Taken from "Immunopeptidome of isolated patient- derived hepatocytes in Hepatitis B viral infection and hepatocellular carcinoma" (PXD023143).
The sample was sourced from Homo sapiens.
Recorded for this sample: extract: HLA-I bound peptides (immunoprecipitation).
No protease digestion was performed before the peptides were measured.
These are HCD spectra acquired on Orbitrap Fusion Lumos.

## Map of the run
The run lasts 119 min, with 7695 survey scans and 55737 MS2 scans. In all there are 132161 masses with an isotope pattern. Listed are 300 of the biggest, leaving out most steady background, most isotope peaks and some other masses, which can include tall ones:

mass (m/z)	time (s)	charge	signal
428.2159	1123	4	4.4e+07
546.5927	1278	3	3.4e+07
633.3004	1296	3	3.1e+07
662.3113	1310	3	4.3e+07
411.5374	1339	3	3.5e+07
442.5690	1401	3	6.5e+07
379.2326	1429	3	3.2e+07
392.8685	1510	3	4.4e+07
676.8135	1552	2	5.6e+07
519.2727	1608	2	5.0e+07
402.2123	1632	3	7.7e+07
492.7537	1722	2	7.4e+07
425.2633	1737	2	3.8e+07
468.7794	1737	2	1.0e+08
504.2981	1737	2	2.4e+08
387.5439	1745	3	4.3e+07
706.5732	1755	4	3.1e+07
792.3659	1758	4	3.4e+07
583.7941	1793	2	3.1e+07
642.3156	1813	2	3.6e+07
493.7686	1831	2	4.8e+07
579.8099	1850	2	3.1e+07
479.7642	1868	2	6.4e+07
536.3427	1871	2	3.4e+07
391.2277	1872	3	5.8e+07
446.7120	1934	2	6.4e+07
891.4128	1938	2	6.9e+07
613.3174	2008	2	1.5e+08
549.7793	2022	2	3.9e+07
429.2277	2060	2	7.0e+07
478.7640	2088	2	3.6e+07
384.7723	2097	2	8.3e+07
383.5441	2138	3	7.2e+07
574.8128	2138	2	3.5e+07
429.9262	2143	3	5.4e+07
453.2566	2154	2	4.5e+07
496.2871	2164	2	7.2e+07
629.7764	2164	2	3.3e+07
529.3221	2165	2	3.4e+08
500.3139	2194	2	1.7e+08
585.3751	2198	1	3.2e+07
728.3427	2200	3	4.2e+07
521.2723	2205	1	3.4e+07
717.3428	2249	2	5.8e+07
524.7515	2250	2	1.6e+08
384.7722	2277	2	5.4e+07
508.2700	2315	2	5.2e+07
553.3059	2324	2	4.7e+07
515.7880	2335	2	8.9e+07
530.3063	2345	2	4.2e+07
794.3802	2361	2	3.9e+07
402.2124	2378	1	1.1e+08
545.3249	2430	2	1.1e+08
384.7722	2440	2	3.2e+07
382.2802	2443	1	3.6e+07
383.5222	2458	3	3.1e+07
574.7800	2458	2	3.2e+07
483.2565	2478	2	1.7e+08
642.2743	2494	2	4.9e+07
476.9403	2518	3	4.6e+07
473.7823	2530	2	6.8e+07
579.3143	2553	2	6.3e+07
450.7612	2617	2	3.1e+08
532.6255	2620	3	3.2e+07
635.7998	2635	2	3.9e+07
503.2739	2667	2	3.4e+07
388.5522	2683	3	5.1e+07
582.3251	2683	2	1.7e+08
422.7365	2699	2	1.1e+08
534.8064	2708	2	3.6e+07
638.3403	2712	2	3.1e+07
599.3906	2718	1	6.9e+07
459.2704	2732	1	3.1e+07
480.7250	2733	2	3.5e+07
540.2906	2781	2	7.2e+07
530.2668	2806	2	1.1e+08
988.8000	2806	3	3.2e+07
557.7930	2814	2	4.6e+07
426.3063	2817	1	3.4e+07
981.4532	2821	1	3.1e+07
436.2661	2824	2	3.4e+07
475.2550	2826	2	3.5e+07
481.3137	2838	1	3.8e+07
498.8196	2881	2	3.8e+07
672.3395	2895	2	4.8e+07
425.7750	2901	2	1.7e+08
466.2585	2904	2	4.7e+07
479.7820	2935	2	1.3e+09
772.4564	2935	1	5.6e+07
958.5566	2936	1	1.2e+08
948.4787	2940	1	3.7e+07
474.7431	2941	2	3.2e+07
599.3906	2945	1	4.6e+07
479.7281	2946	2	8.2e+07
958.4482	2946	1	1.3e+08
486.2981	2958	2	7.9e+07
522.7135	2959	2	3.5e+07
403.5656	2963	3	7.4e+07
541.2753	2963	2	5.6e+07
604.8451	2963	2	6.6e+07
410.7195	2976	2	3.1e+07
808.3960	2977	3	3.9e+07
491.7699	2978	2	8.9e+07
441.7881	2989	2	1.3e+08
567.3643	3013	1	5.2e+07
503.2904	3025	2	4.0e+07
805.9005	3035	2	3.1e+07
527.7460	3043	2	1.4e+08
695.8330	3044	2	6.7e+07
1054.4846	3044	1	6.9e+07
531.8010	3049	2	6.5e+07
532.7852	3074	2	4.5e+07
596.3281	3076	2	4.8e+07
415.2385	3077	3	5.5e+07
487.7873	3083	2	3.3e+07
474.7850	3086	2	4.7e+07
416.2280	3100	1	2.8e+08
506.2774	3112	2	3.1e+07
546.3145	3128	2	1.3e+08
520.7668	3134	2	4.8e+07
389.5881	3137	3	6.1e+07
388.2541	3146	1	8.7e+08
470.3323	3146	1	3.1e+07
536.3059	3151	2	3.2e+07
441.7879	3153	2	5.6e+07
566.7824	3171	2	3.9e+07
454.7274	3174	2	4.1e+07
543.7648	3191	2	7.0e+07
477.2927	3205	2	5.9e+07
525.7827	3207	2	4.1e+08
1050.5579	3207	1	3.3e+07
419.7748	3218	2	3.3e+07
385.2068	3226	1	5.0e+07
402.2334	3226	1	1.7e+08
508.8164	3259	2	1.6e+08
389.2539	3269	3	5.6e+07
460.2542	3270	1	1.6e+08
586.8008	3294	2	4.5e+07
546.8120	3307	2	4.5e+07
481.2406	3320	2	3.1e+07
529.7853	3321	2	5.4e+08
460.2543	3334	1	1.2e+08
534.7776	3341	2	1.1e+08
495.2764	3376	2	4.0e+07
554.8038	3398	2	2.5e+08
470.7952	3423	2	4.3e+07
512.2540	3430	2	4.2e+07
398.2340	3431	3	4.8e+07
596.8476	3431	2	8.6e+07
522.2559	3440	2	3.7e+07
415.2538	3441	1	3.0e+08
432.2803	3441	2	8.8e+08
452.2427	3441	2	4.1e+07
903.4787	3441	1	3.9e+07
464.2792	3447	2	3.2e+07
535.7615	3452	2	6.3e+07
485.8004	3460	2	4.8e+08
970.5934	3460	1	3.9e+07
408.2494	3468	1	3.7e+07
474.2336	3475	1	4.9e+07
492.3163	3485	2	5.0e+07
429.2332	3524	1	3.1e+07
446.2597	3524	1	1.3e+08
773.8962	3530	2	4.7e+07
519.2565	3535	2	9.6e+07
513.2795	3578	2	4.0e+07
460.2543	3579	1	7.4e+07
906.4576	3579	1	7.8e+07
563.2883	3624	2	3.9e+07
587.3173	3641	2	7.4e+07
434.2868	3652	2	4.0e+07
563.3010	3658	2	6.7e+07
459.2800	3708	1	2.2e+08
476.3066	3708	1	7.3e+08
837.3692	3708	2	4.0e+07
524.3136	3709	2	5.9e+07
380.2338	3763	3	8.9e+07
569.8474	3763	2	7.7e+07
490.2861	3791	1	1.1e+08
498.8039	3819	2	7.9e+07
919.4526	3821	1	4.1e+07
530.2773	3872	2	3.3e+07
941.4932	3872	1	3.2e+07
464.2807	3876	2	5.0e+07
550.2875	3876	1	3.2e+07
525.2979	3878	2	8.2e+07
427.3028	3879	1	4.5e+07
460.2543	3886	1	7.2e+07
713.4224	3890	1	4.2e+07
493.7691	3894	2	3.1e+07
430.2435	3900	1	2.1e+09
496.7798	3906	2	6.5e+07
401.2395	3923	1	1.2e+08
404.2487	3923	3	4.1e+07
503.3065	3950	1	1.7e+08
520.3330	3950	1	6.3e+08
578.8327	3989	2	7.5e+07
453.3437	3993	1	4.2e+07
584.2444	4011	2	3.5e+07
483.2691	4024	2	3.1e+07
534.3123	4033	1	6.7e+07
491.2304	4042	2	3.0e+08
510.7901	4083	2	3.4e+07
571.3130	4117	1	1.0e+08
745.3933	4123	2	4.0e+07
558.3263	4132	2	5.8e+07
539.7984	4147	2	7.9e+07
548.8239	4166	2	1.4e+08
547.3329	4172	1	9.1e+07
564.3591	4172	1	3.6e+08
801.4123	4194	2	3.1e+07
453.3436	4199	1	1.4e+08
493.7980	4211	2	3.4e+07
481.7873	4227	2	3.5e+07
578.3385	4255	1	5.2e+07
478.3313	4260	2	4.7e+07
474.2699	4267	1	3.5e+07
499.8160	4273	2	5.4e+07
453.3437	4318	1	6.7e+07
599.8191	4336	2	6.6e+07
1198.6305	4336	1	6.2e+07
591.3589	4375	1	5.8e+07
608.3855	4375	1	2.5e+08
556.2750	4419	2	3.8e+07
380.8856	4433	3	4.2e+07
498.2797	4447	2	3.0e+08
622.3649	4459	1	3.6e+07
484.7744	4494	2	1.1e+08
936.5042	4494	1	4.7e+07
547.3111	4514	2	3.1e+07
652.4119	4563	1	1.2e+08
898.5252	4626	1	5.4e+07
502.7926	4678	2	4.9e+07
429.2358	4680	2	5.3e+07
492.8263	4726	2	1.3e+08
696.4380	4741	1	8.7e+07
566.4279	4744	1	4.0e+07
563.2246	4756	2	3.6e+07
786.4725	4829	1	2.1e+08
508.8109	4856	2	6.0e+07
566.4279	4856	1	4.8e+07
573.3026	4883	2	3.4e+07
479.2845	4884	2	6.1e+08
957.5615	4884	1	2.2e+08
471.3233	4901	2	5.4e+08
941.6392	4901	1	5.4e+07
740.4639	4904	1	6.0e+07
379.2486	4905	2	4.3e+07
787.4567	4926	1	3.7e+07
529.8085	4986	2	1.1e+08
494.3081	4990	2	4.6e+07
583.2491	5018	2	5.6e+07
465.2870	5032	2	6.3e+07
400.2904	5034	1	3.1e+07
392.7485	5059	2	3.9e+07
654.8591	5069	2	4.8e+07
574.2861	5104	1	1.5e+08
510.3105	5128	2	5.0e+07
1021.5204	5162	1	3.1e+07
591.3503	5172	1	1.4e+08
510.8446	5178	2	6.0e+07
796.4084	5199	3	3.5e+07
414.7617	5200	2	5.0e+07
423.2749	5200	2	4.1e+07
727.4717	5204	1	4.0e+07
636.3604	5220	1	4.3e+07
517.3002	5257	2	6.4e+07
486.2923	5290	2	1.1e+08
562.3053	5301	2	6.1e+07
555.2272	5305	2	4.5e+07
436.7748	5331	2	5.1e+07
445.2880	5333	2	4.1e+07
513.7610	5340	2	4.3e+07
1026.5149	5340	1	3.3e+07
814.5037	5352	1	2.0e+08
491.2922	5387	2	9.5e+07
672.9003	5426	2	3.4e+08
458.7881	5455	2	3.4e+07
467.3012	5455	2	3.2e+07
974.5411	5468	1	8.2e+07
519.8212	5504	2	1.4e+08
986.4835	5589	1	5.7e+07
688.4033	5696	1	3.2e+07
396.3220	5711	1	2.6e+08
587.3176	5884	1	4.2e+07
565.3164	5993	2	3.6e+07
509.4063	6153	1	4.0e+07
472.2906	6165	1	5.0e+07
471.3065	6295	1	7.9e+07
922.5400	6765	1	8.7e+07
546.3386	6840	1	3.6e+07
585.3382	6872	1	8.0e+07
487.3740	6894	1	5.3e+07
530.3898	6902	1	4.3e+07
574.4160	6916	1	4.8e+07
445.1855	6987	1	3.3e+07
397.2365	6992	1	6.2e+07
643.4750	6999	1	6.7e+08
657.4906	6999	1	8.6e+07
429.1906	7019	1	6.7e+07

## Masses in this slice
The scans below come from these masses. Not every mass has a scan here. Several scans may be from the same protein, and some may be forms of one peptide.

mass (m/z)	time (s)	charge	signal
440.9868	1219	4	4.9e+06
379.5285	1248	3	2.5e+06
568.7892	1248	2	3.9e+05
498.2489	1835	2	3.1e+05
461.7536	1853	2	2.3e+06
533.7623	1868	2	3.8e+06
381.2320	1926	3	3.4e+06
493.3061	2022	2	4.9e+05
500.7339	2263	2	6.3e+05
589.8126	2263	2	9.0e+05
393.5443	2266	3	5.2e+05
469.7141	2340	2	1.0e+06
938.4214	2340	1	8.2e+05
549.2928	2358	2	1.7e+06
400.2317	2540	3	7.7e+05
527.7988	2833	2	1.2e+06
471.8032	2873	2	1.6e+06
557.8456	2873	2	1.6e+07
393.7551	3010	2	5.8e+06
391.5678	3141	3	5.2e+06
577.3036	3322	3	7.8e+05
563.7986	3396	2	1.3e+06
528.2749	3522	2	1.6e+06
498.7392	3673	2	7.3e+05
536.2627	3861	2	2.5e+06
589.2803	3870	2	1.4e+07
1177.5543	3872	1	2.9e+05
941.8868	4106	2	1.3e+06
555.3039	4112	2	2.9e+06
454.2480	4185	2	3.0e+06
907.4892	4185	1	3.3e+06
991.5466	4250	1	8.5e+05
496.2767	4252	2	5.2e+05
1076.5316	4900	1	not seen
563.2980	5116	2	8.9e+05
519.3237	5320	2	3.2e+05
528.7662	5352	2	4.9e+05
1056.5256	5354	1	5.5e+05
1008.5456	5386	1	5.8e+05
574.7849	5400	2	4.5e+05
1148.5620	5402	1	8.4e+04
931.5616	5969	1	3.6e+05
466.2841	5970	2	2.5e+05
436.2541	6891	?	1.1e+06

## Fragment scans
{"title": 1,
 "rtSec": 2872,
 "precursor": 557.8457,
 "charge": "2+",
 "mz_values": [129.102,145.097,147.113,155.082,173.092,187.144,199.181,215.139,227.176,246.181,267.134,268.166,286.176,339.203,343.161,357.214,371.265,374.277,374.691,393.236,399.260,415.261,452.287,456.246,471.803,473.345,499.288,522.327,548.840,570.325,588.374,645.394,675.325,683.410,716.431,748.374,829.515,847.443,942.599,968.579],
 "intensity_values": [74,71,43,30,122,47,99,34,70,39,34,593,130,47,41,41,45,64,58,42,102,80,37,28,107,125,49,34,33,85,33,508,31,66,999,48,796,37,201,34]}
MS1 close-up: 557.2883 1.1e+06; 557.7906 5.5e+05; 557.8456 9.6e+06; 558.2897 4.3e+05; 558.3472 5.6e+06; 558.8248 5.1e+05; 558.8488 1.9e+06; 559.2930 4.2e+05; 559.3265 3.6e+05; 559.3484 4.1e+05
Peak identities: 147.113 [y1]; 246.181 [y2]; 374.277 [y3]; 473.345 [y4]; 588.374 [y5]; 645.394 [y6]; 716.431 [y7]; 829.515 [y8]; 415.261 [y8(2+)]; 942.599 [y9]; 471.803 [y9(2+)]; 522.327 [y10(2+)]; 173.092 [b2]; 286.176 [b3]; 399.260 [b4]; 968.579 [b10]; 129.102 [y1-18]; 155.082 [b2-18]; 268.166 [b3-18]; 452.287 [b5-18]; 145.097 [a2]; 371.265 [a4]; 548.840 [prec-18(2+)]; 187.144 [internal TI-28]; 199.181 [internal IL-28]; 215.139 [internal TI]; 227.176 [internal IL]; 343.161 [internal AGDV]
Peptide matches: {"ATILAGDVKVK": "very high"}
From: Interferon regulatory factor 2-binding protein 2 (IRF2BP2, Q7Z5L9) (or a close relative)

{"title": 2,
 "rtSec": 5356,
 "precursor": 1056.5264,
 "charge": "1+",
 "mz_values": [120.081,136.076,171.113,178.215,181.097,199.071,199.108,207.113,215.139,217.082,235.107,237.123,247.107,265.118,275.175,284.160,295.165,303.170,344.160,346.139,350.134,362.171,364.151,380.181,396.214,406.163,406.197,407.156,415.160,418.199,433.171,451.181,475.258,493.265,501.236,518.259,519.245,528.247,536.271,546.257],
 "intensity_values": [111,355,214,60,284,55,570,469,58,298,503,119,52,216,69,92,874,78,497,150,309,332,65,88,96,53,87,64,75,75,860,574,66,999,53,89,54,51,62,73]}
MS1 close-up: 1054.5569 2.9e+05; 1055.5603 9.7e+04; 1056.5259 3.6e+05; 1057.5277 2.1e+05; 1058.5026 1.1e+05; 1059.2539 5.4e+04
Peak identities: 295.165 [y2]; 396.214 [y3]; 493.265 [y4]; 235.107 [b2]; 350.134 [b3]; 451.181 [b4]; 475.258 [y4-18]; 433.171 [b4-18]; 546.257 [b5-18]; 207.113 [a2]; 171.113 [internal PT-28]; 181.097 [internal PT-18]; 199.071 [internal DT-18]; 199.108 [internal PT]; 215.139 [internal TI]; 217.082 [internal DT]; 237.123 [internal TY-28]; 247.107 [internal TY-18]; 265.118 [internal TY]; 344.160 [internal PTY-18]; 346.139 [internal FDT-18]; 362.171 [internal PTY]; 364.151 [internal FDT]; 120.081 [Imm-F]; 136.076 [Imm-Y]
Peptide matches: {"SFDTIPTYL": "very high"}
From: ATP-binding cassette sub-family G member 1 (ABCG1, P45844)

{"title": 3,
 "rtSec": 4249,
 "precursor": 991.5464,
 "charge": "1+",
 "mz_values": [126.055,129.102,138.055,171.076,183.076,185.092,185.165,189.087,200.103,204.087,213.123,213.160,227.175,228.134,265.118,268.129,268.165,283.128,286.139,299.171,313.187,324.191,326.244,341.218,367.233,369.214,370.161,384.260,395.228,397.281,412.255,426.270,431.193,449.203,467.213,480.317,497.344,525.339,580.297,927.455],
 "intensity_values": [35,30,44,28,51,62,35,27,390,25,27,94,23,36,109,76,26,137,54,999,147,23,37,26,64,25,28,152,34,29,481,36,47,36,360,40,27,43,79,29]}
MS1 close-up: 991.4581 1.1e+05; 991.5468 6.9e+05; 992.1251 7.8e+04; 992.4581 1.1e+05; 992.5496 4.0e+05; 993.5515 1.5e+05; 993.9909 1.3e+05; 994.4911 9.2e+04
Peak identities: 283.128 [y2]; 370.161 [y3]; 467.213 [y4]; 580.297 [y5]; 200.103 [b2]; 299.171 [b3]; 412.255 [b4]; 525.339 [b5]; 265.118 [y2-18]; 449.203 [y4-18]; 395.228 [b4-17]; 384.260 [a4]; 497.344 [a5]; 171.076 [internal ST-18]; 185.092 [internal PS]; 185.165 [internal VI-28]; 189.087 [internal ST]; 213.160 [internal VI]; 227.175 [internal II]; 228.134 [internal QV]; 268.129 [internal PST-18]; 286.139 [internal PST]; 326.244 [internal VII]; 341.218 [internal QVI]
Peptide matches: {"AQVIIPSTY": "very high"}
From: Coagulation factor VII (F7, P08709)

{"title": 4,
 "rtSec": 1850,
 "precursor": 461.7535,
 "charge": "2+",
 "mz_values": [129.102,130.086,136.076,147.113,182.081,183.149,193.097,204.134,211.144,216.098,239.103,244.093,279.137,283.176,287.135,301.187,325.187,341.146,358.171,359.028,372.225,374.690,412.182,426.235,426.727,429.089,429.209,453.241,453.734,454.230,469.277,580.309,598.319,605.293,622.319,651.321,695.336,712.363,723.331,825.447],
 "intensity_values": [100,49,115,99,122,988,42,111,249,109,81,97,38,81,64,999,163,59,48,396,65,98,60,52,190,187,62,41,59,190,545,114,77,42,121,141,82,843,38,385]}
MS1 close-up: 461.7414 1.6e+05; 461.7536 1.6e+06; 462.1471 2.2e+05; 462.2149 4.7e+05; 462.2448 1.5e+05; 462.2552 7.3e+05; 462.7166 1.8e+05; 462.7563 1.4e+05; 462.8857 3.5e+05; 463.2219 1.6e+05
Peak identities: 147.113 [y1]; 204.134 [y2]; 301.187 [y3]; 372.225 [y4]; 469.277 [y5]; 598.319 [y6]; 712.363 [y7]; 825.447 [y8]; 211.144 [b2]; 325.187 [b3]; 454.230 [b4]; 622.319 [b6]; 129.102 [y1-18]; 130.086 [y1-17]; 283.176 [y3-18]; 580.309 [y6-18]; 695.336 [y7-17]; 605.293 [b6-17]; 183.149 [a2]; 426.235 [a4]; 453.241 [prec-17(2+)]; 216.098 [internal NE-28]; 244.093 [internal NE]; 341.146 [internal NEP]; 412.182 [internal NEPA]
Peptide matches: {"PINEPAPGK": "very high"}
From: 4-hydroxyphenylpyruvate dioxygenase (HPD, P32754)

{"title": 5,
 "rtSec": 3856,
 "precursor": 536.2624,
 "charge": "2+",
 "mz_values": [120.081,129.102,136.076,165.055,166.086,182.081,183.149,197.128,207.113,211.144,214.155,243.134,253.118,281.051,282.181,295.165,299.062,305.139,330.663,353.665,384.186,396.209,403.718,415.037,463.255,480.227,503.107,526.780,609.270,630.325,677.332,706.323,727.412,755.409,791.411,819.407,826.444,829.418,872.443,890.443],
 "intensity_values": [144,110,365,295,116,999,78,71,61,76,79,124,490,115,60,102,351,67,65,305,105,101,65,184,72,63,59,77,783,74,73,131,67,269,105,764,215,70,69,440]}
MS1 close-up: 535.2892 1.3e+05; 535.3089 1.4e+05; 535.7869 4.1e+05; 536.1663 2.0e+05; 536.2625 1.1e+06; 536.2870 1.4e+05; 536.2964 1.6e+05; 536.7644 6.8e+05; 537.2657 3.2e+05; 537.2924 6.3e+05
Peak identities: 182.081 [y1]; 253.118 [y2]; 463.255 [y4]; 480.227 [b4]; 609.270 [b5]; 305.139 [b5(2+)]; 706.323 [b6]; 353.665 [b6(2+)]; 819.407 [b7]; 890.443 [b8]; 755.409 [b7-64]; 826.444 [b8-64]; 791.411 [a7]; 183.149 [internal PL-28]; 211.144 [internal PL]; 282.181 [internal PLA]; 120.081 [Imm-F]; 136.076 [Imm-Y]
Peptide matches: {"KM(+15.99)GFEPLAY": "very high"}
From: 4-hydroxyphenylpyruvate dioxygenase (HPD, P32754)

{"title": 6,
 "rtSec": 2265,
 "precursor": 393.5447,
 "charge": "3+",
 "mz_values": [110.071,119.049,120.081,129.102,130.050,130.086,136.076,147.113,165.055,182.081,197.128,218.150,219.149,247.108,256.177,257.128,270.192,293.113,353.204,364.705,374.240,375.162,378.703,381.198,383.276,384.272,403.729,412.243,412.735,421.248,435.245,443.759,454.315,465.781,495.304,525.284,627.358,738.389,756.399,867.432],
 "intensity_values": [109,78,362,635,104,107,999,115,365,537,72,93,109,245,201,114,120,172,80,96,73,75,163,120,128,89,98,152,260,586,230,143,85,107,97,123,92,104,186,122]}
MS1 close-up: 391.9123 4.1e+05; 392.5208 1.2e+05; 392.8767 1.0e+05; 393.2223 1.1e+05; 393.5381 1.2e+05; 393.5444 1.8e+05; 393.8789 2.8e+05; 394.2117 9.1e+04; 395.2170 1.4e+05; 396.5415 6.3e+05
Peak identities: 182.081 [y1]; 256.177 [b2]; 384.272 [b3]; 627.358 [b5]; 756.399 [b6]; 378.703 [b6(2+)]; 435.245 [b7(2+)]; 293.113 [y2-17]; 120.081 [b2-17(2+)]; 495.304 [b4-18]; 738.389 [b6-18]; 136.076 [Imm-Y]
Peptide matches: {"RVKENELQY": "very high"}
From: TRIO and F-actin-binding protein (TRIOBP, Q9H2D6)

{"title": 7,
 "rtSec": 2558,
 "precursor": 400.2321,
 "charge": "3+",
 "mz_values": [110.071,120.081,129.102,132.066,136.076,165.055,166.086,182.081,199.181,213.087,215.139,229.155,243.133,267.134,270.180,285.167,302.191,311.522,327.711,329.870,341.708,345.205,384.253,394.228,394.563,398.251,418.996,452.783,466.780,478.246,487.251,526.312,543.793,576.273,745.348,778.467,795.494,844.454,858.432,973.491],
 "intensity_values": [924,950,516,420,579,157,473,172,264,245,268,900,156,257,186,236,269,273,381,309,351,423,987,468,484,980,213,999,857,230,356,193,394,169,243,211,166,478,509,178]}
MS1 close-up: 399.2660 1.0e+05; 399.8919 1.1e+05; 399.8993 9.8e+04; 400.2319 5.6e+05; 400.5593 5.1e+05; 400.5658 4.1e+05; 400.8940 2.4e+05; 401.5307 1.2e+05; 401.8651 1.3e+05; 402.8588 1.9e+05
Peak identities: 166.086 [y1]; 267.134 [y2]; 285.167 [b2]; 341.708 [b5(2+)]; 795.494 [b6]; 398.251 [b6(2+)]; 466.780 [b7(2+)]; 778.467 [b6-17]; 394.228 [prec-18(3+)]; 526.312 [internal QRQL]; 110.071 [Imm-H]; 120.081 [Imm-F]; 394.563 [prec-18(3+)+i]
Peptide matches: {"RQRQLIHTF": "very high"}
From: DmX-like protein 2 (DMXL2, Q8TDJ6)

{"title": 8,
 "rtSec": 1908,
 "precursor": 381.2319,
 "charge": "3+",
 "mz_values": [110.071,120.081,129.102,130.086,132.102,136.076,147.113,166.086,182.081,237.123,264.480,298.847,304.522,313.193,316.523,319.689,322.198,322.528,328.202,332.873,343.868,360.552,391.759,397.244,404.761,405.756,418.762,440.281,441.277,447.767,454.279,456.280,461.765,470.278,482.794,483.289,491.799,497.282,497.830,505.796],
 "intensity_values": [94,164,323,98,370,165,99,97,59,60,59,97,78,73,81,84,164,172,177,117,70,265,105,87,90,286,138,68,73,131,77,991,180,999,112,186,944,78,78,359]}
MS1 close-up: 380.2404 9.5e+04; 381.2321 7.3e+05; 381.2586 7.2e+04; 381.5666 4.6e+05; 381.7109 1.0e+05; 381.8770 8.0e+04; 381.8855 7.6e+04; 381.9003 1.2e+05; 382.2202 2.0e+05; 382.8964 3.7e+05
Peak identities: 132.102 [y1]; 405.756 [b6(2+)]; 470.278 [b7(2+)]; 505.796 [b8(2+)]; 397.244 [b6-17(2+)]; 461.765 [b7-17(2+)]; 497.282 [b8-17(2+)]
Peptide matches: {"RQKRLQEAL": "moderate", "QRRKQLEAL": "very low"}
From: Caldesmon (CALD1, Q05682), if the peptide is right

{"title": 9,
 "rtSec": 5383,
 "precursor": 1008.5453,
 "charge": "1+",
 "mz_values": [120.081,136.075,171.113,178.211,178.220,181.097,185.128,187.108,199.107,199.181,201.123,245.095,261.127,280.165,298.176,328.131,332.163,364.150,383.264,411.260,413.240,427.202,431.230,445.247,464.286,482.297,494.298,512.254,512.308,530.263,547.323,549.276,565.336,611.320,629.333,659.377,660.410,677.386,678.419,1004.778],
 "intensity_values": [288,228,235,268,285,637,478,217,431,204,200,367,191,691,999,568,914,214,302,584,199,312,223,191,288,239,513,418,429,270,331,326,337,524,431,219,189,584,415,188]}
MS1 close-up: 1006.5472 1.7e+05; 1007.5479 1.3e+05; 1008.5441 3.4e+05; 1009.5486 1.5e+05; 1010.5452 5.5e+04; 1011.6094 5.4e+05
Peak identities: 677.386 [y6]; 185.128 [b2]; 332.163 [b3]; 530.263 [b5]; 629.333 [b6]; 659.377 [y6-18]; 512.254 [b5-18]; 565.336 [b6-64]; 611.320 [b6-18]; 678.419 [b7-64]; 280.165 [internal PTV-18]; 298.176 [internal PTV]; 411.260 [internal PTVL]; 512.308 [internal PTVLT]; 120.081 [Imm-F]
Peptide matches: {"ALM(+15.99)PTVLTF": "very high"}
From: ATP-binding cassette sub-family G member 1 (ABCG1, P45844) (or a close relative)

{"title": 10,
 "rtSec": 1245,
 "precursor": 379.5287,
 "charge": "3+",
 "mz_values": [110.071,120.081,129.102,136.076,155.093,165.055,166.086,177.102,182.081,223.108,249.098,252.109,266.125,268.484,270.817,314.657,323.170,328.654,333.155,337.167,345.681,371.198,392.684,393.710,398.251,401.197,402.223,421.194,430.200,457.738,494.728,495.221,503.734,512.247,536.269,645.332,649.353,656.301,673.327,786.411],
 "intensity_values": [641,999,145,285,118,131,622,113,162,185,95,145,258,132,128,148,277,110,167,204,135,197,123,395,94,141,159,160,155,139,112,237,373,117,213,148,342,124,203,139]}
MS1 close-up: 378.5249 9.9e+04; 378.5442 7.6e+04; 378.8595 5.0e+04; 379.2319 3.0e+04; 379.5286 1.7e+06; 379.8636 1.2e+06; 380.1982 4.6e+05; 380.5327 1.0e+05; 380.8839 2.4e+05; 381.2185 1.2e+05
Peak identities: 166.086 [y1]; 223.108 [y2]; 512.247 [y8(2+)]; 398.251 [b3]; 649.353 [b5]; 786.411 [b6]; 393.710 [b6(2+)]; 457.738 [b7(2+)]; 333.155 [y3-18]; 503.734 [y8-17(2+)]; 252.109 [internal HN]; 266.125 [internal HQ]; 536.269 [internal QRHN]; 110.071 [Imm-H]; 120.081 [Imm-F]
Peptide matches: {"IQRHNHQGF": "very high"}
From: 4-hydroxyphenylpyruvate dioxygenase (HPD, P32754)

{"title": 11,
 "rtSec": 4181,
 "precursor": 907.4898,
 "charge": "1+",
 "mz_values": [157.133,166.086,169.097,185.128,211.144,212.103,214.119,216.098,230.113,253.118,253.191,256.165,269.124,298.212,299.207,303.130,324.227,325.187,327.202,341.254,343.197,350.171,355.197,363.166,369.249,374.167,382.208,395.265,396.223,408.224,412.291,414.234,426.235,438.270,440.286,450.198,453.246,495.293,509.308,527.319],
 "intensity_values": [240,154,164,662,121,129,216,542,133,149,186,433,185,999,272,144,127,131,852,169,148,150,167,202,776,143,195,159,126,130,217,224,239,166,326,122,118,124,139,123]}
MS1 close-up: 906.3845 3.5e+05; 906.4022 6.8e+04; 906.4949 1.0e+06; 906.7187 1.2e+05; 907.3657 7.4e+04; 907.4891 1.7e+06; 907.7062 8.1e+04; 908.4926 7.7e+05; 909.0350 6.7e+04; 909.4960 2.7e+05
Peak identities: 166.086 [y1]; 253.118 [y2]; 185.128 [b2]; 298.212 [b3]; 369.249 [b4]; 440.286 [b5]; 527.319 [b6]; 363.166 [y3-18]; 450.198 [y4-18]; 509.308 [b6-18]; 157.133 [a2]; 341.254 [a4]; 412.291 [a5]; 212.103 [internal AAS-18]; 230.113 [internal AAS]; 256.165 [internal IAA]; 303.130 [internal SQS]; 343.197 [internal IAAS]; 374.167 [internal ASQS]
Peptide matches: {"ALIAASQSF": "very high"}
From: Talin-1 (TLN1, Q9Y490)

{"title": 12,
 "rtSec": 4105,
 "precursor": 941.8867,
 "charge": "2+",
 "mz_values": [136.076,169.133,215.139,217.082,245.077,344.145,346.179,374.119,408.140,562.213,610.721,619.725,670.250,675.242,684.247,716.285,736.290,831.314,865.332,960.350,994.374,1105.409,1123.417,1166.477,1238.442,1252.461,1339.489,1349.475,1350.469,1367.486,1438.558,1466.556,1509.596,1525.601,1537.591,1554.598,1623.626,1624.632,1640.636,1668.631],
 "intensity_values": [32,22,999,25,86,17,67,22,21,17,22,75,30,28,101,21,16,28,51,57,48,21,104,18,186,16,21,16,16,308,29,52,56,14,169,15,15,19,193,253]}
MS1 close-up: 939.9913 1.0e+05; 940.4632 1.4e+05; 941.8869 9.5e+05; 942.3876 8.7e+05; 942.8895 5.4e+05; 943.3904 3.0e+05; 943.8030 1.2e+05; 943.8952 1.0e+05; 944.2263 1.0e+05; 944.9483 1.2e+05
Peak identities: 215.139 [y2]; 346.179 [y3]; 245.077 [b2]; 374.119 [b3]; 716.285 [b6]; 831.314 [b7]; 960.350 [b8]; 1123.417 [b9]; 562.213 [b9(2+)]; 1238.442 [b10]; 619.725 [b10(2+)]; 1367.486 [b11]; 684.247 [b11(2+)]; 1466.556 [b12]; 1537.591 [b13]; 1668.631 [b14]; 1105.409 [b9-18]; 610.721 [b10-18(2+)]; 1349.475 [b11-18]; 1350.469 [b11-17]; 675.242 [b11-18(2+)]; 217.082 [a2]; 1339.489 [a11]; 1438.558 [a12]; 1509.596 [a13]; 1640.636 [a14]; 344.145 [internal DEV]; 408.140 [internal DEY]; 136.076 [Imm-Y]
Peptide matches: {"DEEEGRDEYDEVAMPV": "very high"}
From: Band 3 anion transport protein (SLC4A1, P02730)

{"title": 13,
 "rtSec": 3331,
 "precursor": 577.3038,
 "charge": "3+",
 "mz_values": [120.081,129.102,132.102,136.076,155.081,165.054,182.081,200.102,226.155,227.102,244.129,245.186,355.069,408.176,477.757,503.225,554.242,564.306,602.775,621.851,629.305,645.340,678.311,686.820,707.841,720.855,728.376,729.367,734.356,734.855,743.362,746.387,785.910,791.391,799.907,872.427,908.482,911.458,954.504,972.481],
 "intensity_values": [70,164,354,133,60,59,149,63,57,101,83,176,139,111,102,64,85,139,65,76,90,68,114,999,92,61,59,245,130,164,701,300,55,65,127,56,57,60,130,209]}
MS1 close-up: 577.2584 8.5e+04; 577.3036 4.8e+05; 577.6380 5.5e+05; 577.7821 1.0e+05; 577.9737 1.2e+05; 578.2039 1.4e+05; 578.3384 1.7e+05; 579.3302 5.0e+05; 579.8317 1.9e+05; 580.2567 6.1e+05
Peak identities: 132.102 [y1]; 245.186 [y2]; 629.305 [b12(2+)]; 686.820 [b13(2+)]; 743.362 [b14(2+)]; 799.907 [b15(2+)]; 678.311 [b13-17(2+)]; 734.356 [b14-18(2+)]; 734.855 [b14-17(2+)]; 791.391 [b15-17(2+)]; 226.155 [internal PK]
Peptide matches: {"APKGSSKQQSEEDLLL": "high"}
From: Translocon-associated protein subunit gamma (SSR3, Q9UNL2)
Probable second peptide in the scan: RVM(+15.99)LETPEY (2+, m/z 577.28): 182.081 [y1]; 408.176 [y3]; 645.340 [b5]; 746.387 [b6]; 972.481 [b8]

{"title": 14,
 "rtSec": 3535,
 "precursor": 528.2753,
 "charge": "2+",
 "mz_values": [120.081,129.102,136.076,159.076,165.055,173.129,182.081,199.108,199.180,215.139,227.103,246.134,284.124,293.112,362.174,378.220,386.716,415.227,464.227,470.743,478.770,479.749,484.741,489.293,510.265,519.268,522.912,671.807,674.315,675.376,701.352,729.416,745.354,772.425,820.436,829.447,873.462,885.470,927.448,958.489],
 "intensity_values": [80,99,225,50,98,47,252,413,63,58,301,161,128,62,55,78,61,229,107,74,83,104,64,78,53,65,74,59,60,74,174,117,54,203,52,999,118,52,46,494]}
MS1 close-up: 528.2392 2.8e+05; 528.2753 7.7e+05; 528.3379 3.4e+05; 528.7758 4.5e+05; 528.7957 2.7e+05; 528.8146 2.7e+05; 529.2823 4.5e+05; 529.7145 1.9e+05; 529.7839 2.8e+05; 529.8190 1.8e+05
Peak identities: 489.293 [y3]; 675.376 [y4]; 772.425 [y5]; 386.716 [y5(2+)]; 829.447 [y6]; 415.227 [y6(2+)]; 958.489 [y7]; 479.749 [y7(2+)]; 227.103 [b2]; 284.124 [b3]; 129.102 [y1-18]; 470.743 [y7-18(2+)]; 199.108 [a2]; 519.268 [prec-18(2+)]
Peptide matches: {"PEGPWWRK": "very high"}
From: ATP-binding cassette sub-family G member 1 (ABCG1, P45844)

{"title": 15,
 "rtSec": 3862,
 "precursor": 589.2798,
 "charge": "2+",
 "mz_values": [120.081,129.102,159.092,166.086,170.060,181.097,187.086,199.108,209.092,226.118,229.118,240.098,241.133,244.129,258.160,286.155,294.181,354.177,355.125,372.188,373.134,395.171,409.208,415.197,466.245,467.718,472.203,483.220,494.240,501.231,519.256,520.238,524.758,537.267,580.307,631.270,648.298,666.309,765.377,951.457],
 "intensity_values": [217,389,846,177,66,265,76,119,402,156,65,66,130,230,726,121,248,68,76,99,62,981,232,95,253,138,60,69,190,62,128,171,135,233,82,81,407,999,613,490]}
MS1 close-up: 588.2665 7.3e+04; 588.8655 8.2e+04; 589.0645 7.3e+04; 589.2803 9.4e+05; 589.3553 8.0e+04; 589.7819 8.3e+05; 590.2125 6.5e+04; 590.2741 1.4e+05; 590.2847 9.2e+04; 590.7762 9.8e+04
Peak identities: 166.086 [y1]; 294.181 [y2]; 409.208 [y3]; 537.267 [y4]; 666.309 [y5]; 765.377 [y6]; 951.457 [y7]; 524.758 [y8(2+)]; 519.256 [y4-18]; 520.238 [y4-17]; 648.298 [y5-18]; 467.718 [y7-17(2+)]; 209.092 [b2-18]; 395.171 [b3-18]; 494.240 [b4-18]; 199.108 [a2]; 229.118 [internal VE]; 244.129 [internal DK]; 258.160 [internal WV-28]; 286.155 [internal WV]; 355.125 [internal EQD-18]; 372.188 [internal QDK]; 373.134 [internal EQD]; 415.197 [internal WVE]; 472.203 [internal VEQD]; 501.231 [internal EQDK]; 120.081 [Imm-F]; 159.092 [Imm-W]
Peptide matches: {"EPWVEQDKF": "very high"}
From: 4-hydroxyphenylpyruvate dioxygenase (HPD, P32754)

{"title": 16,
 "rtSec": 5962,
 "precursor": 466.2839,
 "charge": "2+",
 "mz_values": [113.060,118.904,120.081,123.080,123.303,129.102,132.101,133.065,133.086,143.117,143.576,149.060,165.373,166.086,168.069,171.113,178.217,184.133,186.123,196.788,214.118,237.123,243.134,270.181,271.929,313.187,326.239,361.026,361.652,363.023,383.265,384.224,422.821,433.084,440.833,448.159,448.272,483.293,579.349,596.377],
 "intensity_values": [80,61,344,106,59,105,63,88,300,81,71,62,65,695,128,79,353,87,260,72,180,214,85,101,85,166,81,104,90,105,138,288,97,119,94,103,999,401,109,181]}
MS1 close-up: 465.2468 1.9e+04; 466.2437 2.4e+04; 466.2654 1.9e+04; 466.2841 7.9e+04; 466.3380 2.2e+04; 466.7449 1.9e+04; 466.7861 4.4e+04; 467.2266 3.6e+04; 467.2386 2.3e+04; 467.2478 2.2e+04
Peak identities: 166.086 [y1]; 237.123 [y2]; 214.118 [b2]; 313.187 [b3]; 384.224 [b4]; 483.293 [b5]; 596.377 [b6]; 579.349 [b6-17]; 186.123 [a2]; 143.117 [internal VA-28]; 171.113 [internal VA]; 270.181 [internal VVA]; 383.265 [internal VAVI]; 120.081 [Imm-F]
Peptide matches: {"NVVAVIVAF": "very high"}
From: Plasma membrane calcium-transporting ATPase 4 (ATP2B4, P23634) (or a close relative)

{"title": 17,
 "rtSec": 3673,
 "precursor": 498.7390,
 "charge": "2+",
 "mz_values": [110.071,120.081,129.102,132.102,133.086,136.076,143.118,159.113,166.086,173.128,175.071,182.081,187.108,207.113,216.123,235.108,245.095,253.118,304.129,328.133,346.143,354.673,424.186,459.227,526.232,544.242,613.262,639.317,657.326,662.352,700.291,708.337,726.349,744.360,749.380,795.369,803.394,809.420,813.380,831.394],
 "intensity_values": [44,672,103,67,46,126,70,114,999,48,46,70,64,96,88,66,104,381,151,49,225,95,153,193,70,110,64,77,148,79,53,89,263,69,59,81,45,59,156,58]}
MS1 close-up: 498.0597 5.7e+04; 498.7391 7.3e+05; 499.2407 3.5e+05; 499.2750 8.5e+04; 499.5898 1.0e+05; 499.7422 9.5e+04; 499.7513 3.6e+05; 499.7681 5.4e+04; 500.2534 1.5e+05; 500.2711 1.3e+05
Peak identities: 166.086 [y1]; 253.118 [y2]; 459.227 [b4]; 657.326 [b6]; 744.360 [b7]; 831.394 [b8]; 235.108 [y2-18]; 639.317 [b6-18]; 726.349 [b7-18]; 813.380 [b8-18]; 803.394 [a8]; 175.071 [internal SS]; 245.095 [internal PM(+15.99)]; 328.133 [internal PM(+15.99)T-18]; 346.143 [internal PM(+15.99)T]; 544.242 [internal PM(+15.99)TPT]; 120.081 [Imm-F]
Peptide matches: {"IPM(+15.99)TPTSSF": "very high"}
From: Interferon regulatory factor 2-binding protein 2 (IRF2BP2, Q7Z5L9)

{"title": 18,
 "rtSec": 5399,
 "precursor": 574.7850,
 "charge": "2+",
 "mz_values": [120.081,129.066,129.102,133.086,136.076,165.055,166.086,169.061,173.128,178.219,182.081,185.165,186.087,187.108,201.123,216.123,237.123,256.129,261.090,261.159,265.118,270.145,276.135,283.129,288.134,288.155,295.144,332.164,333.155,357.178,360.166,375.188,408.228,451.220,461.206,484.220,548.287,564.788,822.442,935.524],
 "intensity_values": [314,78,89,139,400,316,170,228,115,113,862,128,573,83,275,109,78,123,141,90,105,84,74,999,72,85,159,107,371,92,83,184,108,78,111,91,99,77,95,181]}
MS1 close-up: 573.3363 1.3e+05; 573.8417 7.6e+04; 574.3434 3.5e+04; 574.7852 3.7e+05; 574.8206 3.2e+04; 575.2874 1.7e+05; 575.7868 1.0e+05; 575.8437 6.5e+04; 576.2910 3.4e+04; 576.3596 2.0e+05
Peak identities: 182.081 [y1]; 283.129 [y2]; 186.087 [b2]; 333.155 [b3]; 265.118 [y2-18]; 451.220 [y4-18]; 169.061 [b2-17]; 173.128 [internal LS-28]; 187.108 [internal SV]; 201.123 [internal LS]; 261.159 [internal FL]; 270.145 [internal LSS-18]; 276.135 [internal QF]; 288.155 [internal LSS]; 295.144 [internal FF]; 375.188 [internal SSVT]; 408.228 [internal FFL]; 120.081 [Imm-F]; 136.076 [Imm-Y]
Peptide matches: {"GQFFLSSVTY": "high"}
From: DmX-like protein 2 (DMXL2, Q8TDJ6)

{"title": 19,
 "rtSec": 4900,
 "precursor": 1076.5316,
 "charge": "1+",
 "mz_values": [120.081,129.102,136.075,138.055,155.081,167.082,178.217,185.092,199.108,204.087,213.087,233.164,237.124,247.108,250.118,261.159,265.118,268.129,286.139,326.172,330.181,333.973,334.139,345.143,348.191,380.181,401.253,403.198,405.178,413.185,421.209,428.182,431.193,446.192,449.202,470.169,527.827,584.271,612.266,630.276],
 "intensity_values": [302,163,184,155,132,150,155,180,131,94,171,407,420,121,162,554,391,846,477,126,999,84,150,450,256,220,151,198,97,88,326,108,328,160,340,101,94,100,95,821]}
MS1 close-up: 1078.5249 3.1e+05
Peak identities: 345.143 [y2]; 446.192 [y3]; 630.276 [y5]; 261.159 [b2]; 348.191 [b3]; 428.182 [y3-18]; 612.266 [y5-18]; 233.164 [a2]; 268.129 [internal PST-18]; 286.139 [internal PST]; 449.202 [internal PSTY]; 120.081 [Imm-F]; 136.075 [Imm-Y]
Peptide matches: {"FLSVPSTYY": "very high"}
From: 4-hydroxyphenylpyruvate dioxygenase (HPD, P32754)

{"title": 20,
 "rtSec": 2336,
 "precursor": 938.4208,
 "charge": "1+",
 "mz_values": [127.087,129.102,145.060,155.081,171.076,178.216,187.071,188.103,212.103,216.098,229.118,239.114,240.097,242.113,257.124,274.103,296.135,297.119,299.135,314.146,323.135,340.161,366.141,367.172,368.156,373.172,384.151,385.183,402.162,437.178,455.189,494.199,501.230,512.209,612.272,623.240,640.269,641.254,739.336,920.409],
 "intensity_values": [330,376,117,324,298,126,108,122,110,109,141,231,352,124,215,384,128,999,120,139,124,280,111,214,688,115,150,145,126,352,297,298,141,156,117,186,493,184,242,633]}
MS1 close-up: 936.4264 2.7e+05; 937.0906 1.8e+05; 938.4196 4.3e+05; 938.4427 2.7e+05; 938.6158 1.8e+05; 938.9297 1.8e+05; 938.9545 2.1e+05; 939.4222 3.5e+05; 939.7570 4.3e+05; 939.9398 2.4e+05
Peak identities: 257.124 [b2]; 314.146 [b3]; 385.183 [b4]; 367.172 [b4-18]; 368.156 [b4-17]; 455.189 [b5-17]; 512.209 [b6-17]; 640.269 [b7-18]; 641.254 [b7-17]; 739.336 [b8-18]; 920.409 [prec-18]; 216.098 [internal GAS]; 274.103 [internal SGE]; 373.172 [internal SGEV]
Peptide matches: {"QQGASGEVY": "high"}
From: Interferon regulatory factor 2-binding protein 2 (IRF2BP2, Q7Z5L9)

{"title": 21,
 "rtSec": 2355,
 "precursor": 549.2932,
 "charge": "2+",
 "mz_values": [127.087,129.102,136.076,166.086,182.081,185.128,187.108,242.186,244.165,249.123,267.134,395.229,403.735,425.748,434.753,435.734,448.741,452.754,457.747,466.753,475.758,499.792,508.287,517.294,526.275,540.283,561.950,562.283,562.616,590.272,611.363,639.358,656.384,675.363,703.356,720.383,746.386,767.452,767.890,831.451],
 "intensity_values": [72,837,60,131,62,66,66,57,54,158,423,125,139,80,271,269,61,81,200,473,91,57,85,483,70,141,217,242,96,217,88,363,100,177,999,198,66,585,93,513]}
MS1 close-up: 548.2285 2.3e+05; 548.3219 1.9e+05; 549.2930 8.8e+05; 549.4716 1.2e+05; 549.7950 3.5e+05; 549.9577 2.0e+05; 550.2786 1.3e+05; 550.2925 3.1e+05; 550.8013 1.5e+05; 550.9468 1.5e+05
Peak identities: 166.086 [y1]; 267.134 [y2]; 395.229 [y3]; 590.272 [b5]; 703.356 [b6]; 831.451 [b7]; 466.753 [b8(2+)]; 249.123 [y2-18]; 526.275 [b5-64]; 639.358 [b6-64]; 767.452 [b7-64]; 457.747 [b8-18(2+)]; 675.363 [a6]; 517.294 [prec-64(2+)]; 540.283 [prec-18(2+)]
Peptide matches: {"RM(+15.99)QSALKTF": "very high"}
From: Regulator of nonsense transcripts 1 (UPF1, Q92900)

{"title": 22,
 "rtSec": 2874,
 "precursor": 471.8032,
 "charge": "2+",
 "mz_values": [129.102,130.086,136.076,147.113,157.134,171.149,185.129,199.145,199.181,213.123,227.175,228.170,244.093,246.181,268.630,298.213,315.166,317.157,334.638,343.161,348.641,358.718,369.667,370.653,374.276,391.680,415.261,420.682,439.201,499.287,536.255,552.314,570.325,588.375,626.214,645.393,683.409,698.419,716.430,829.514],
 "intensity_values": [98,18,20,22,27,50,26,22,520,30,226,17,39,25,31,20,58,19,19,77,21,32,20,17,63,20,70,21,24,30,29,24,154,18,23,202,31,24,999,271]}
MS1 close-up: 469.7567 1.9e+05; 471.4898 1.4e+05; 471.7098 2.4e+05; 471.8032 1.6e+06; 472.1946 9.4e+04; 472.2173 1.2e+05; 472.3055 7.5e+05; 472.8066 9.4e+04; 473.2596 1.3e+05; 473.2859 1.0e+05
Compared with scan 1, the neutral mass is about 172.08 Da lighter. Recurring here: scan 1's y1, y2, y3, y5, y6, y7, y8 and y8(2+). Shifted by that mass: scan 1's b4 to 227.175 (b2 here).
Peak identities: 147.113 [y1]; 246.181 [y2]; 374.276 [y3]; 588.375 [y5]; 645.393 [y6]; 716.430 [y7]; 358.718 [y7(2+)]; 829.514 [y8]; 415.261 [y8(2+)]; 227.175 [b2]; 298.213 [b3]; 129.102 [y1-18]; 130.086 [y1-17]; 228.170 [y2-18]; 698.419 [y7-18]; 199.181 [a2]; 157.134 [internal LA-28]; 185.129 [internal LA]; 244.093 [internal AGD]; 343.161 [internal AGDV]
Peptide matches: {"ILAGDVKVK": "very high"}
From: Interferon regulatory factor 2-binding protein 2 (IRF2BP2, Q7Z5L9) (or a close relative)

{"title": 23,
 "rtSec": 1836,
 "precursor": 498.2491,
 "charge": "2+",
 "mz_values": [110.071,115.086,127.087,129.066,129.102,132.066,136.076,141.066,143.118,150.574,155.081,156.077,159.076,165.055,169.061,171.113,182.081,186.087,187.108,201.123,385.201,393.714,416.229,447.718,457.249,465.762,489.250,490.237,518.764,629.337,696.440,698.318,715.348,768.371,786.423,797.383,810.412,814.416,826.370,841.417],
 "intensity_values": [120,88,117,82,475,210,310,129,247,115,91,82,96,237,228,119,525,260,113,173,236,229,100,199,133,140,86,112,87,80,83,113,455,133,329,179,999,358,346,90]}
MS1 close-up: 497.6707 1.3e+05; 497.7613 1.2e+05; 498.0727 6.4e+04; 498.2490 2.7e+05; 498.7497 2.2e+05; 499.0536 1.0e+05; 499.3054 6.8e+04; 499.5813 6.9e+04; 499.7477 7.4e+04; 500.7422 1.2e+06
Peak identities: 182.081 [y1]; 810.412 [y7]; 186.087 [b2]; 715.348 [b7]; 814.416 [b8]; 169.061 [b2-17]; 698.318 [b7-17]; 797.383 [b8-17]; 786.423 [a8]; 141.066 [internal GT-18]; 159.076 [internal GT]; 136.076 [Imm-Y]
Peptide matches: {"GQGTRTNVY": "high"}
From: Non-receptor tyrosine-protein kinase TYK2 (TYK2, P29597)

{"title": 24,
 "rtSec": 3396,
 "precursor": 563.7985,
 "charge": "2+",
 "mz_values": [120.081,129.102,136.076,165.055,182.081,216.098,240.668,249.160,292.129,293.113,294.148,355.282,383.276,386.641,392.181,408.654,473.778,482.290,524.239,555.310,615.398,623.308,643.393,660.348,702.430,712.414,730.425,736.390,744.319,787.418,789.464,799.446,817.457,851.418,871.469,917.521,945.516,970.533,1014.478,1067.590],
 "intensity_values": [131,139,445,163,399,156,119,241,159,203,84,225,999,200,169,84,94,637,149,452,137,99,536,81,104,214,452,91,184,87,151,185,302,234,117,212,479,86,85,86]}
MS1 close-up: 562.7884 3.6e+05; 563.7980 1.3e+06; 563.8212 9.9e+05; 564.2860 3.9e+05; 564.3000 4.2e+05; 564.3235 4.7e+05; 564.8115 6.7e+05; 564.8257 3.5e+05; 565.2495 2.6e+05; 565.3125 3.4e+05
Peak identities: 182.081 [y1]; 744.319 [y6]; 383.276 [b3]; 240.668 [b4(2+)]; 643.393 [b5]; 730.425 [b6]; 817.457 [b7]; 945.516 [b8]; 292.129 [y2-18]; 293.113 [y2-17]; 712.414 [b6-18]; 799.446 [b7-18]; 355.282 [a3]; 615.398 [a5]; 702.430 [a6]; 789.464 [a7]; 917.521 [a8]; 216.098 [internal SQ]; 136.076 [Imm-Y]
Peptide matches: {"RIIPYSSQY": "very high"}
From: Folliculin (FLCN, Q8NFG4)
Probable second peptide in the scan: LYDLVTEKM(+15.99) (2+, m/z 564.29): 294.148 [y2]; 392.181 [b3]; 524.239 [y4]; 623.308 [y5]; 736.390 [y6]; 851.418 [y7]; 1014.478 [y8]

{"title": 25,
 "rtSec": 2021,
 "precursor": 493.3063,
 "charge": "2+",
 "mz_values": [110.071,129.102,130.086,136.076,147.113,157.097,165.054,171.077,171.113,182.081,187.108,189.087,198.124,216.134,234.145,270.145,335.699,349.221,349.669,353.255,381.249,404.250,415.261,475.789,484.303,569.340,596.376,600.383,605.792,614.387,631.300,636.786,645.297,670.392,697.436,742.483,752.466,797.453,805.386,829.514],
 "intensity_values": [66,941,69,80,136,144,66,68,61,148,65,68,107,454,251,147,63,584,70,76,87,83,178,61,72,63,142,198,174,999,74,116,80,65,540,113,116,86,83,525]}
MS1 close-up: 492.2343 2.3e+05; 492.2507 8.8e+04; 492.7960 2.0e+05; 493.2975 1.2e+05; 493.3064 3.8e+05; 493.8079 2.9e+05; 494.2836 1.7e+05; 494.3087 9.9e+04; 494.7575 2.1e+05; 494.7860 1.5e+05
Peak identities: 147.113 [y1]; 234.145 [y2]; 404.250 [y4]; 614.387 [y6]; 742.483 [y7]; 829.514 [y8]; 415.261 [y8(2+)]; 157.097 [b2]; 752.466 [b8]; 130.086 [y1-17]; 596.376 [y6-18]; 129.102 [a2]; 216.134 [a3]; 484.303 [prec-18(2+)]; 171.113 [internal IG]; 187.108 [internal VS]; 381.249 [internal PIGI]
Peptide matches: {"GVSKPIGISK": "very high"}
From: Zinc finger protein 512B (ZNF512B, Q96KM6)

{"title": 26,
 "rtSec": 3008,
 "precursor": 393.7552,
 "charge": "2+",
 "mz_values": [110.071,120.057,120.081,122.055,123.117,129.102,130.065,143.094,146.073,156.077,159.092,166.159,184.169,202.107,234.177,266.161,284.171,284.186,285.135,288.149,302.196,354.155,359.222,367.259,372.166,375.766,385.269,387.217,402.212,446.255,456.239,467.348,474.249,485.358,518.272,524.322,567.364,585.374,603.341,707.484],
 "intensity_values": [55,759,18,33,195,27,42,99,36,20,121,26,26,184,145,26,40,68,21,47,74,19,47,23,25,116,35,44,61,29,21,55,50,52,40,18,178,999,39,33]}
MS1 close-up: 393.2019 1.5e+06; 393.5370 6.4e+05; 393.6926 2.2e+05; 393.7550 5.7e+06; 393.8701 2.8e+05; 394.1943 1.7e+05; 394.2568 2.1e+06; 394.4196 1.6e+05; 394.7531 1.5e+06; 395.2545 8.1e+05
Peak identities: no ion series assigned
Peptide matches: no peptide assigned

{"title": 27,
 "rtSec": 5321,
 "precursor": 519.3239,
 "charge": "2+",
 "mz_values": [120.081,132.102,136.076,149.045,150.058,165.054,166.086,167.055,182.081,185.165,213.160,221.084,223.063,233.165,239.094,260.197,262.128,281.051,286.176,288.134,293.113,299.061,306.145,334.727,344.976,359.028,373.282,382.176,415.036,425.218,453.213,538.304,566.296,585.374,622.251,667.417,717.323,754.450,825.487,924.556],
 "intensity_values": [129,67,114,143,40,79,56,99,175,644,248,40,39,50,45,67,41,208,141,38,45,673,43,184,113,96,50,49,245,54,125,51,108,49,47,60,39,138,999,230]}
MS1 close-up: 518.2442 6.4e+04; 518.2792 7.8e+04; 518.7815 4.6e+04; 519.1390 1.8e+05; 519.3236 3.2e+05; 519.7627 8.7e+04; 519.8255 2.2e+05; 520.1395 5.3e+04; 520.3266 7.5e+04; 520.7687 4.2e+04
Peak identities: 260.197 [y2]; 373.282 [y3]; 667.417 [y5]; 754.450 [y6]; 825.487 [y7]; 924.556 [y8]; 213.160 [b2]; 185.165 [a2]; 288.134 [internal ASF-18]; 306.145 [internal ASF]; 382.176 [internal SFF]; 453.213 [internal ASFF]; 120.081 [Imm-F]
Peptide matches: {"IVASFFILK": "very high"}
From: Translocon-associated protein subunit gamma (SSR3, Q9UNL2)

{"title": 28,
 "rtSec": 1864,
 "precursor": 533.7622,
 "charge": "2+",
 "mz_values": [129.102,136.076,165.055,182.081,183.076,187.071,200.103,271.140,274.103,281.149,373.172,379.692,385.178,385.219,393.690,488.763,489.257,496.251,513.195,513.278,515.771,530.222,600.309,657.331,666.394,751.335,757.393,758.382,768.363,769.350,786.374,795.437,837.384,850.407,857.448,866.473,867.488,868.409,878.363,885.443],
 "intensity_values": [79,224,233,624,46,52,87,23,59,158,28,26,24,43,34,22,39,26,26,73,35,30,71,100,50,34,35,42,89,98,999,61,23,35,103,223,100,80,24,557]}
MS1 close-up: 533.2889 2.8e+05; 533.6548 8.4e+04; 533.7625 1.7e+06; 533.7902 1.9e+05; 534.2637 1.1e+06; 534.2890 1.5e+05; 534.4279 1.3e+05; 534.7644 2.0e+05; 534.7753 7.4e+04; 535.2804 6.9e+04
Peak identities: 182.081 [y1]; 281.149 [y2]; 385.219 [b3]; 513.278 [b5]; 600.309 [b6]; 657.331 [b7]; 786.374 [b8]; 393.690 [b8(2+)]; 885.443 [b9]; 496.251 [b5-17]; 768.363 [b8-18]; 769.350 [b8-17]; 385.178 [b8-17(2+)]; 868.409 [b9-17]; 758.382 [a8]; 857.448 [a9]; 187.071 [internal GE]; 274.103 [internal SGE]; 373.172 [internal SGEV]; 136.076 [Imm-Y]
Peptide matches: {"KQQGASGEVY": "very high"}
From: Interferon regulatory factor 2-binding protein 2 (IRF2BP2, Q7Z5L9)
Probable second peptide in the scan: AQAESLRYK (2+, m/z 533.29): 200.103 [b2]; 271.140 [b3]; 666.394 [y5]; 795.437 [y6]; 866.473 [y7]

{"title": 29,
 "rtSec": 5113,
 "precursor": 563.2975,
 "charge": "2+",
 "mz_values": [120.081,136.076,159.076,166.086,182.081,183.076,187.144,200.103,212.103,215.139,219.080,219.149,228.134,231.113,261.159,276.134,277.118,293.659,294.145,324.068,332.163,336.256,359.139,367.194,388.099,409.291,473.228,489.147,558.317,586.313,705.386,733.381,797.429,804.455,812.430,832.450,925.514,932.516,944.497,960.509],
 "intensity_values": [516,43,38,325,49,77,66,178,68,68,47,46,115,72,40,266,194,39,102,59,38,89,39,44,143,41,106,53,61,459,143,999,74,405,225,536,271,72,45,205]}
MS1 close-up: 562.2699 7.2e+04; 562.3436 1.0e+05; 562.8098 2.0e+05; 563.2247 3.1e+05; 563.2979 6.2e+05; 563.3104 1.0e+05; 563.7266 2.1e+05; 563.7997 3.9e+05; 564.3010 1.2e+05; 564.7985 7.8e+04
Peak identities: 166.086 [y1]; 294.145 [y2]; 473.228 [b4]; 586.313 [b5]; 293.659 [b5(2+)]; 733.381 [b6]; 367.194 [b6(2+)]; 832.450 [b7]; 960.509 [b8]; 276.134 [y2-18]; 277.118 [y2-17]; 558.317 [a5]; 705.386 [a6]; 804.455 [a7]; 932.516 [a8]; 228.134 [internal VQ]; 261.159 [internal LF]; 120.081 [Imm-F]
Peptide matches: {"RMNALFVQF": "very high"}
From: Transmembrane protein 35B (TMEM35B, Q8NCS4)

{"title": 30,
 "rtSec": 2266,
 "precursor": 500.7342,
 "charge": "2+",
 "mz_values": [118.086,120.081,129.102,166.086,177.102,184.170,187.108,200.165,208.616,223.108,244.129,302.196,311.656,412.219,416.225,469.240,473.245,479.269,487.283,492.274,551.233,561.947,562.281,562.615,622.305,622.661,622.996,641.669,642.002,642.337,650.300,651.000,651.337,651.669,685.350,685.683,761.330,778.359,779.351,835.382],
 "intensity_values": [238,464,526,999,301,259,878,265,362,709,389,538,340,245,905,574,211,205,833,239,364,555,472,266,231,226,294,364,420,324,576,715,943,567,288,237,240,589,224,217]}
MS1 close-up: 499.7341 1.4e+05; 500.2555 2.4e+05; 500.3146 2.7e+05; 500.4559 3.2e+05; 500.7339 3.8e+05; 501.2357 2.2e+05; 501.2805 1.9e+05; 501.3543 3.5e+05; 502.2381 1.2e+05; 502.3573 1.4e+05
Peak identities: 166.086 [y1]; 223.108 [y2]; 551.233 [b5]; 650.300 [b6]; 778.359 [b7]; 835.382 [b8]; 761.330 [b7-17]; 622.305 [a6]; 120.081 [Imm-F]
Peptide matches: {"GQNHNVQGF": "very high"}
From: DAZ-associated protein 1 (DAZAP1, Q96EP5)

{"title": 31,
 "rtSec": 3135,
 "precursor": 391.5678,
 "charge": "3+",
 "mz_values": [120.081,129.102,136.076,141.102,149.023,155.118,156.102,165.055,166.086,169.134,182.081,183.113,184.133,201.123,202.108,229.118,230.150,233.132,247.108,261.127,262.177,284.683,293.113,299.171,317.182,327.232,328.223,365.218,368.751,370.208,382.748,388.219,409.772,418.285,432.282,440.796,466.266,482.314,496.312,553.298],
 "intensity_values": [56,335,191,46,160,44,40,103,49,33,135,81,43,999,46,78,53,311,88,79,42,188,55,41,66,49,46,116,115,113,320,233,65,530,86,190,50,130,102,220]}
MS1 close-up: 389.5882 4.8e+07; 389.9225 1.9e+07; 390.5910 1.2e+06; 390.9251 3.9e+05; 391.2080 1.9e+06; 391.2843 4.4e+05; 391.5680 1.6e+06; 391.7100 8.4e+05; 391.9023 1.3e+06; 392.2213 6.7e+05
Peak identities: 182.081 [y1]; 262.177 [b4(2+)]; 382.748 [b6(2+)]; 432.282 [b7(2+)]; 496.312 [b8(2+)]; 293.113 [y2-17]; 136.076 [Imm-Y]
Peptide matches: {"RPIRLQVQY": "very high"}
From: Regulator of nonsense transcripts 1 (UPF1, Q92900)

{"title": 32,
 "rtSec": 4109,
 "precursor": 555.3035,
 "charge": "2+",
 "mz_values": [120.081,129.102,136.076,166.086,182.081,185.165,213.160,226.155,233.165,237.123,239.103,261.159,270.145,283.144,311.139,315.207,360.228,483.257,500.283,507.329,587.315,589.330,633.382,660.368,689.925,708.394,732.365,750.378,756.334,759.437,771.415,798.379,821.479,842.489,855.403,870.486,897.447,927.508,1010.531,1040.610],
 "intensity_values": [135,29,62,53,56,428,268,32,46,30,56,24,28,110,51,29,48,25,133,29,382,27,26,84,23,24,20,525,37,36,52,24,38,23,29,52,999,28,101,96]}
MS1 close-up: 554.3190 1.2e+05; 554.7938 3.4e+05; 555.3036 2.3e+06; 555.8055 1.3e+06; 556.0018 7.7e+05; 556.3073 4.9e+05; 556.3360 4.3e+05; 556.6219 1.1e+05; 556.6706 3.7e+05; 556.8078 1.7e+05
Peak identities: 500.283 [y4]; 587.315 [y5]; 750.378 [y6]; 897.447 [y7]; 1010.531 [y8]; 213.160 [b2]; 360.228 [b3]; 483.257 [y4-17]; 732.365 [y6-18]; 185.165 [a2]; 233.165 [internal LF-28]; 261.159 [internal LF]; 283.144 [internal FY-28]; 311.139 [internal FY]; 120.081 [Imm-F]; 136.076 [Imm-Y]
Peptide matches: {"VLFYSPREV": "very high"}
From: Serum paraoxonase/lactonase 3 (PON3, Q15166)

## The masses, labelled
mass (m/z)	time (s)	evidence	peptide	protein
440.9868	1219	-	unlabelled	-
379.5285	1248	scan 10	IQRHNHQGF	HPD
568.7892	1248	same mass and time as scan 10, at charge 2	IQRHNHQGF	HPD
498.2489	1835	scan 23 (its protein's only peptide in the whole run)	GQGTRTNVY	TYK2 (rests on one peptide)
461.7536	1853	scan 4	PINEPAPGK	HPD
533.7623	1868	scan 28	KQQGASGEVY	IRF2BP2
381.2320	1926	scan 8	RQKRLQEAL (uncertain)	CALD1, if the peptide is right
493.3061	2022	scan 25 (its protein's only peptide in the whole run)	GVSKPIGISK	ZNF512B (rests on one peptide)
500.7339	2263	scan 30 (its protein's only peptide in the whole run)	GQNHNVQGF	DAZAP1 (rests on one peptide)
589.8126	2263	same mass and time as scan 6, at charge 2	RVKENELQY	TRIOBP
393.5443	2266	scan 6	RVKENELQY	TRIOBP
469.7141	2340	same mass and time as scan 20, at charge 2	QQGASGEVY	IRF2BP2
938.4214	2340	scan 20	QQGASGEVY	IRF2BP2
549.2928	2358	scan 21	RM(+15.99)QSALKTF	UPF1
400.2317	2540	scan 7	RQRQLIHTF	DMXL2
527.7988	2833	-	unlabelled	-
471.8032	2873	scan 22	ILAGDVKVK	IRF2BP2 (or a close relative)
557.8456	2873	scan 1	ATILAGDVKVK	IRF2BP2 (or a close relative)
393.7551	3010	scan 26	unlabelled	-
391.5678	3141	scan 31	RPIRLQVQY	UPF1
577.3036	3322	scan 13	APKGSSKQQSEEDLLL	SSR3
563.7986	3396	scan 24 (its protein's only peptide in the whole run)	RIIPYSSQY	FLCN (rests on one peptide)
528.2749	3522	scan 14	PEGPWWRK	ABCG1
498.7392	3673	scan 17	IPM(+15.99)TPTSSF	IRF2BP2
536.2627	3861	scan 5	KM(+15.99)GFEPLAY	HPD
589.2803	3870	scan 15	EPWVEQDKF	HPD
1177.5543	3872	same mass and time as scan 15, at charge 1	EPWVEQDKF	HPD
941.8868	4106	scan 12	DEEEGRDEYDEVAMPV	SLC4A1
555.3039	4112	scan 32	VLFYSPREV	PON3
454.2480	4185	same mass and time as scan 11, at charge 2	ALIAASQSF	TLN1
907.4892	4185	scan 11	ALIAASQSF	TLN1
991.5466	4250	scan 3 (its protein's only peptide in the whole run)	AQVIIPSTY	F7 (rests on one peptide)
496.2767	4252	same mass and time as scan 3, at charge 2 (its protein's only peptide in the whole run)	AQVIIPSTY	F7 (rests on one peptide)
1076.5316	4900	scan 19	FLSVPSTYY	HPD
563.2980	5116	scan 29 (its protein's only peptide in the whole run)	RMNALFVQF	TMEM35B (rests on one peptide)
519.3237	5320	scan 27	IVASFFILK	SSR3
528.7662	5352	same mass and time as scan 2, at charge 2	SFDTIPTYL	ABCG1
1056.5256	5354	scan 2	SFDTIPTYL	ABCG1
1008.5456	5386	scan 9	ALM(+15.99)PTVLTF	ABCG1 (or a close relative)
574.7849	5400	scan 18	GQFFLSSVTY	DMXL2
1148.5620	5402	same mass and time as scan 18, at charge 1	GQFFLSSVTY	DMXL2
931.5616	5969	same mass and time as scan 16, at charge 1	NVVAVIVAF	ATP2B4 (or a close relative)
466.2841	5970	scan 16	NVVAVIVAF	ATP2B4 (or a close relative)
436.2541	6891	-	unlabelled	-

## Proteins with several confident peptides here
- Scans 1, 17, 20, 22 and 28: 5 peptides of Interferon regulatory factor 2-binding protein 2 (IRF2BP2, Q7Z5L9). These scans cover residues 389-397, 539-548 and 572-582 of its 587 residues. 2 of the peptides could also come from a close relative.
- Scans 2, 9 and 14: 3 peptides of ATP-binding cassette sub-family G member 1 (ABCG1, P45844). These scans cover residues 87-94, 469-477 and 585-593 of its 678 residues. 1 of the peptides could also come from a close relative.
- Scans 4, 5, 10, 15 and 19: 5 peptides of 4-hydroxyphenylpyruvate dioxygenase (HPD, P32754). These scans cover residues 39-47, 120-128, 239-247, 288-296 and 351-359 of its 393 residues.
- Scans 7 and 18: 2 peptides of DmX-like protein 2 (DMXL2, Q8TDJ6). These scans cover residues 105-114 and 2930-2938 of its 3036 residues.
- Scans 13 and 27: 2 peptides of Translocon-associated protein subunit gamma (SSR3, Q9UNL2). These scans cover residues 2-17 and 150-158 of its 185 residues.
- Scans 21 and 31: 2 peptides of Regulator of nonsense transcripts 1 (UPF1, Q92900). These scans cover residues 433-441 and 705-713 of its 1129 residues.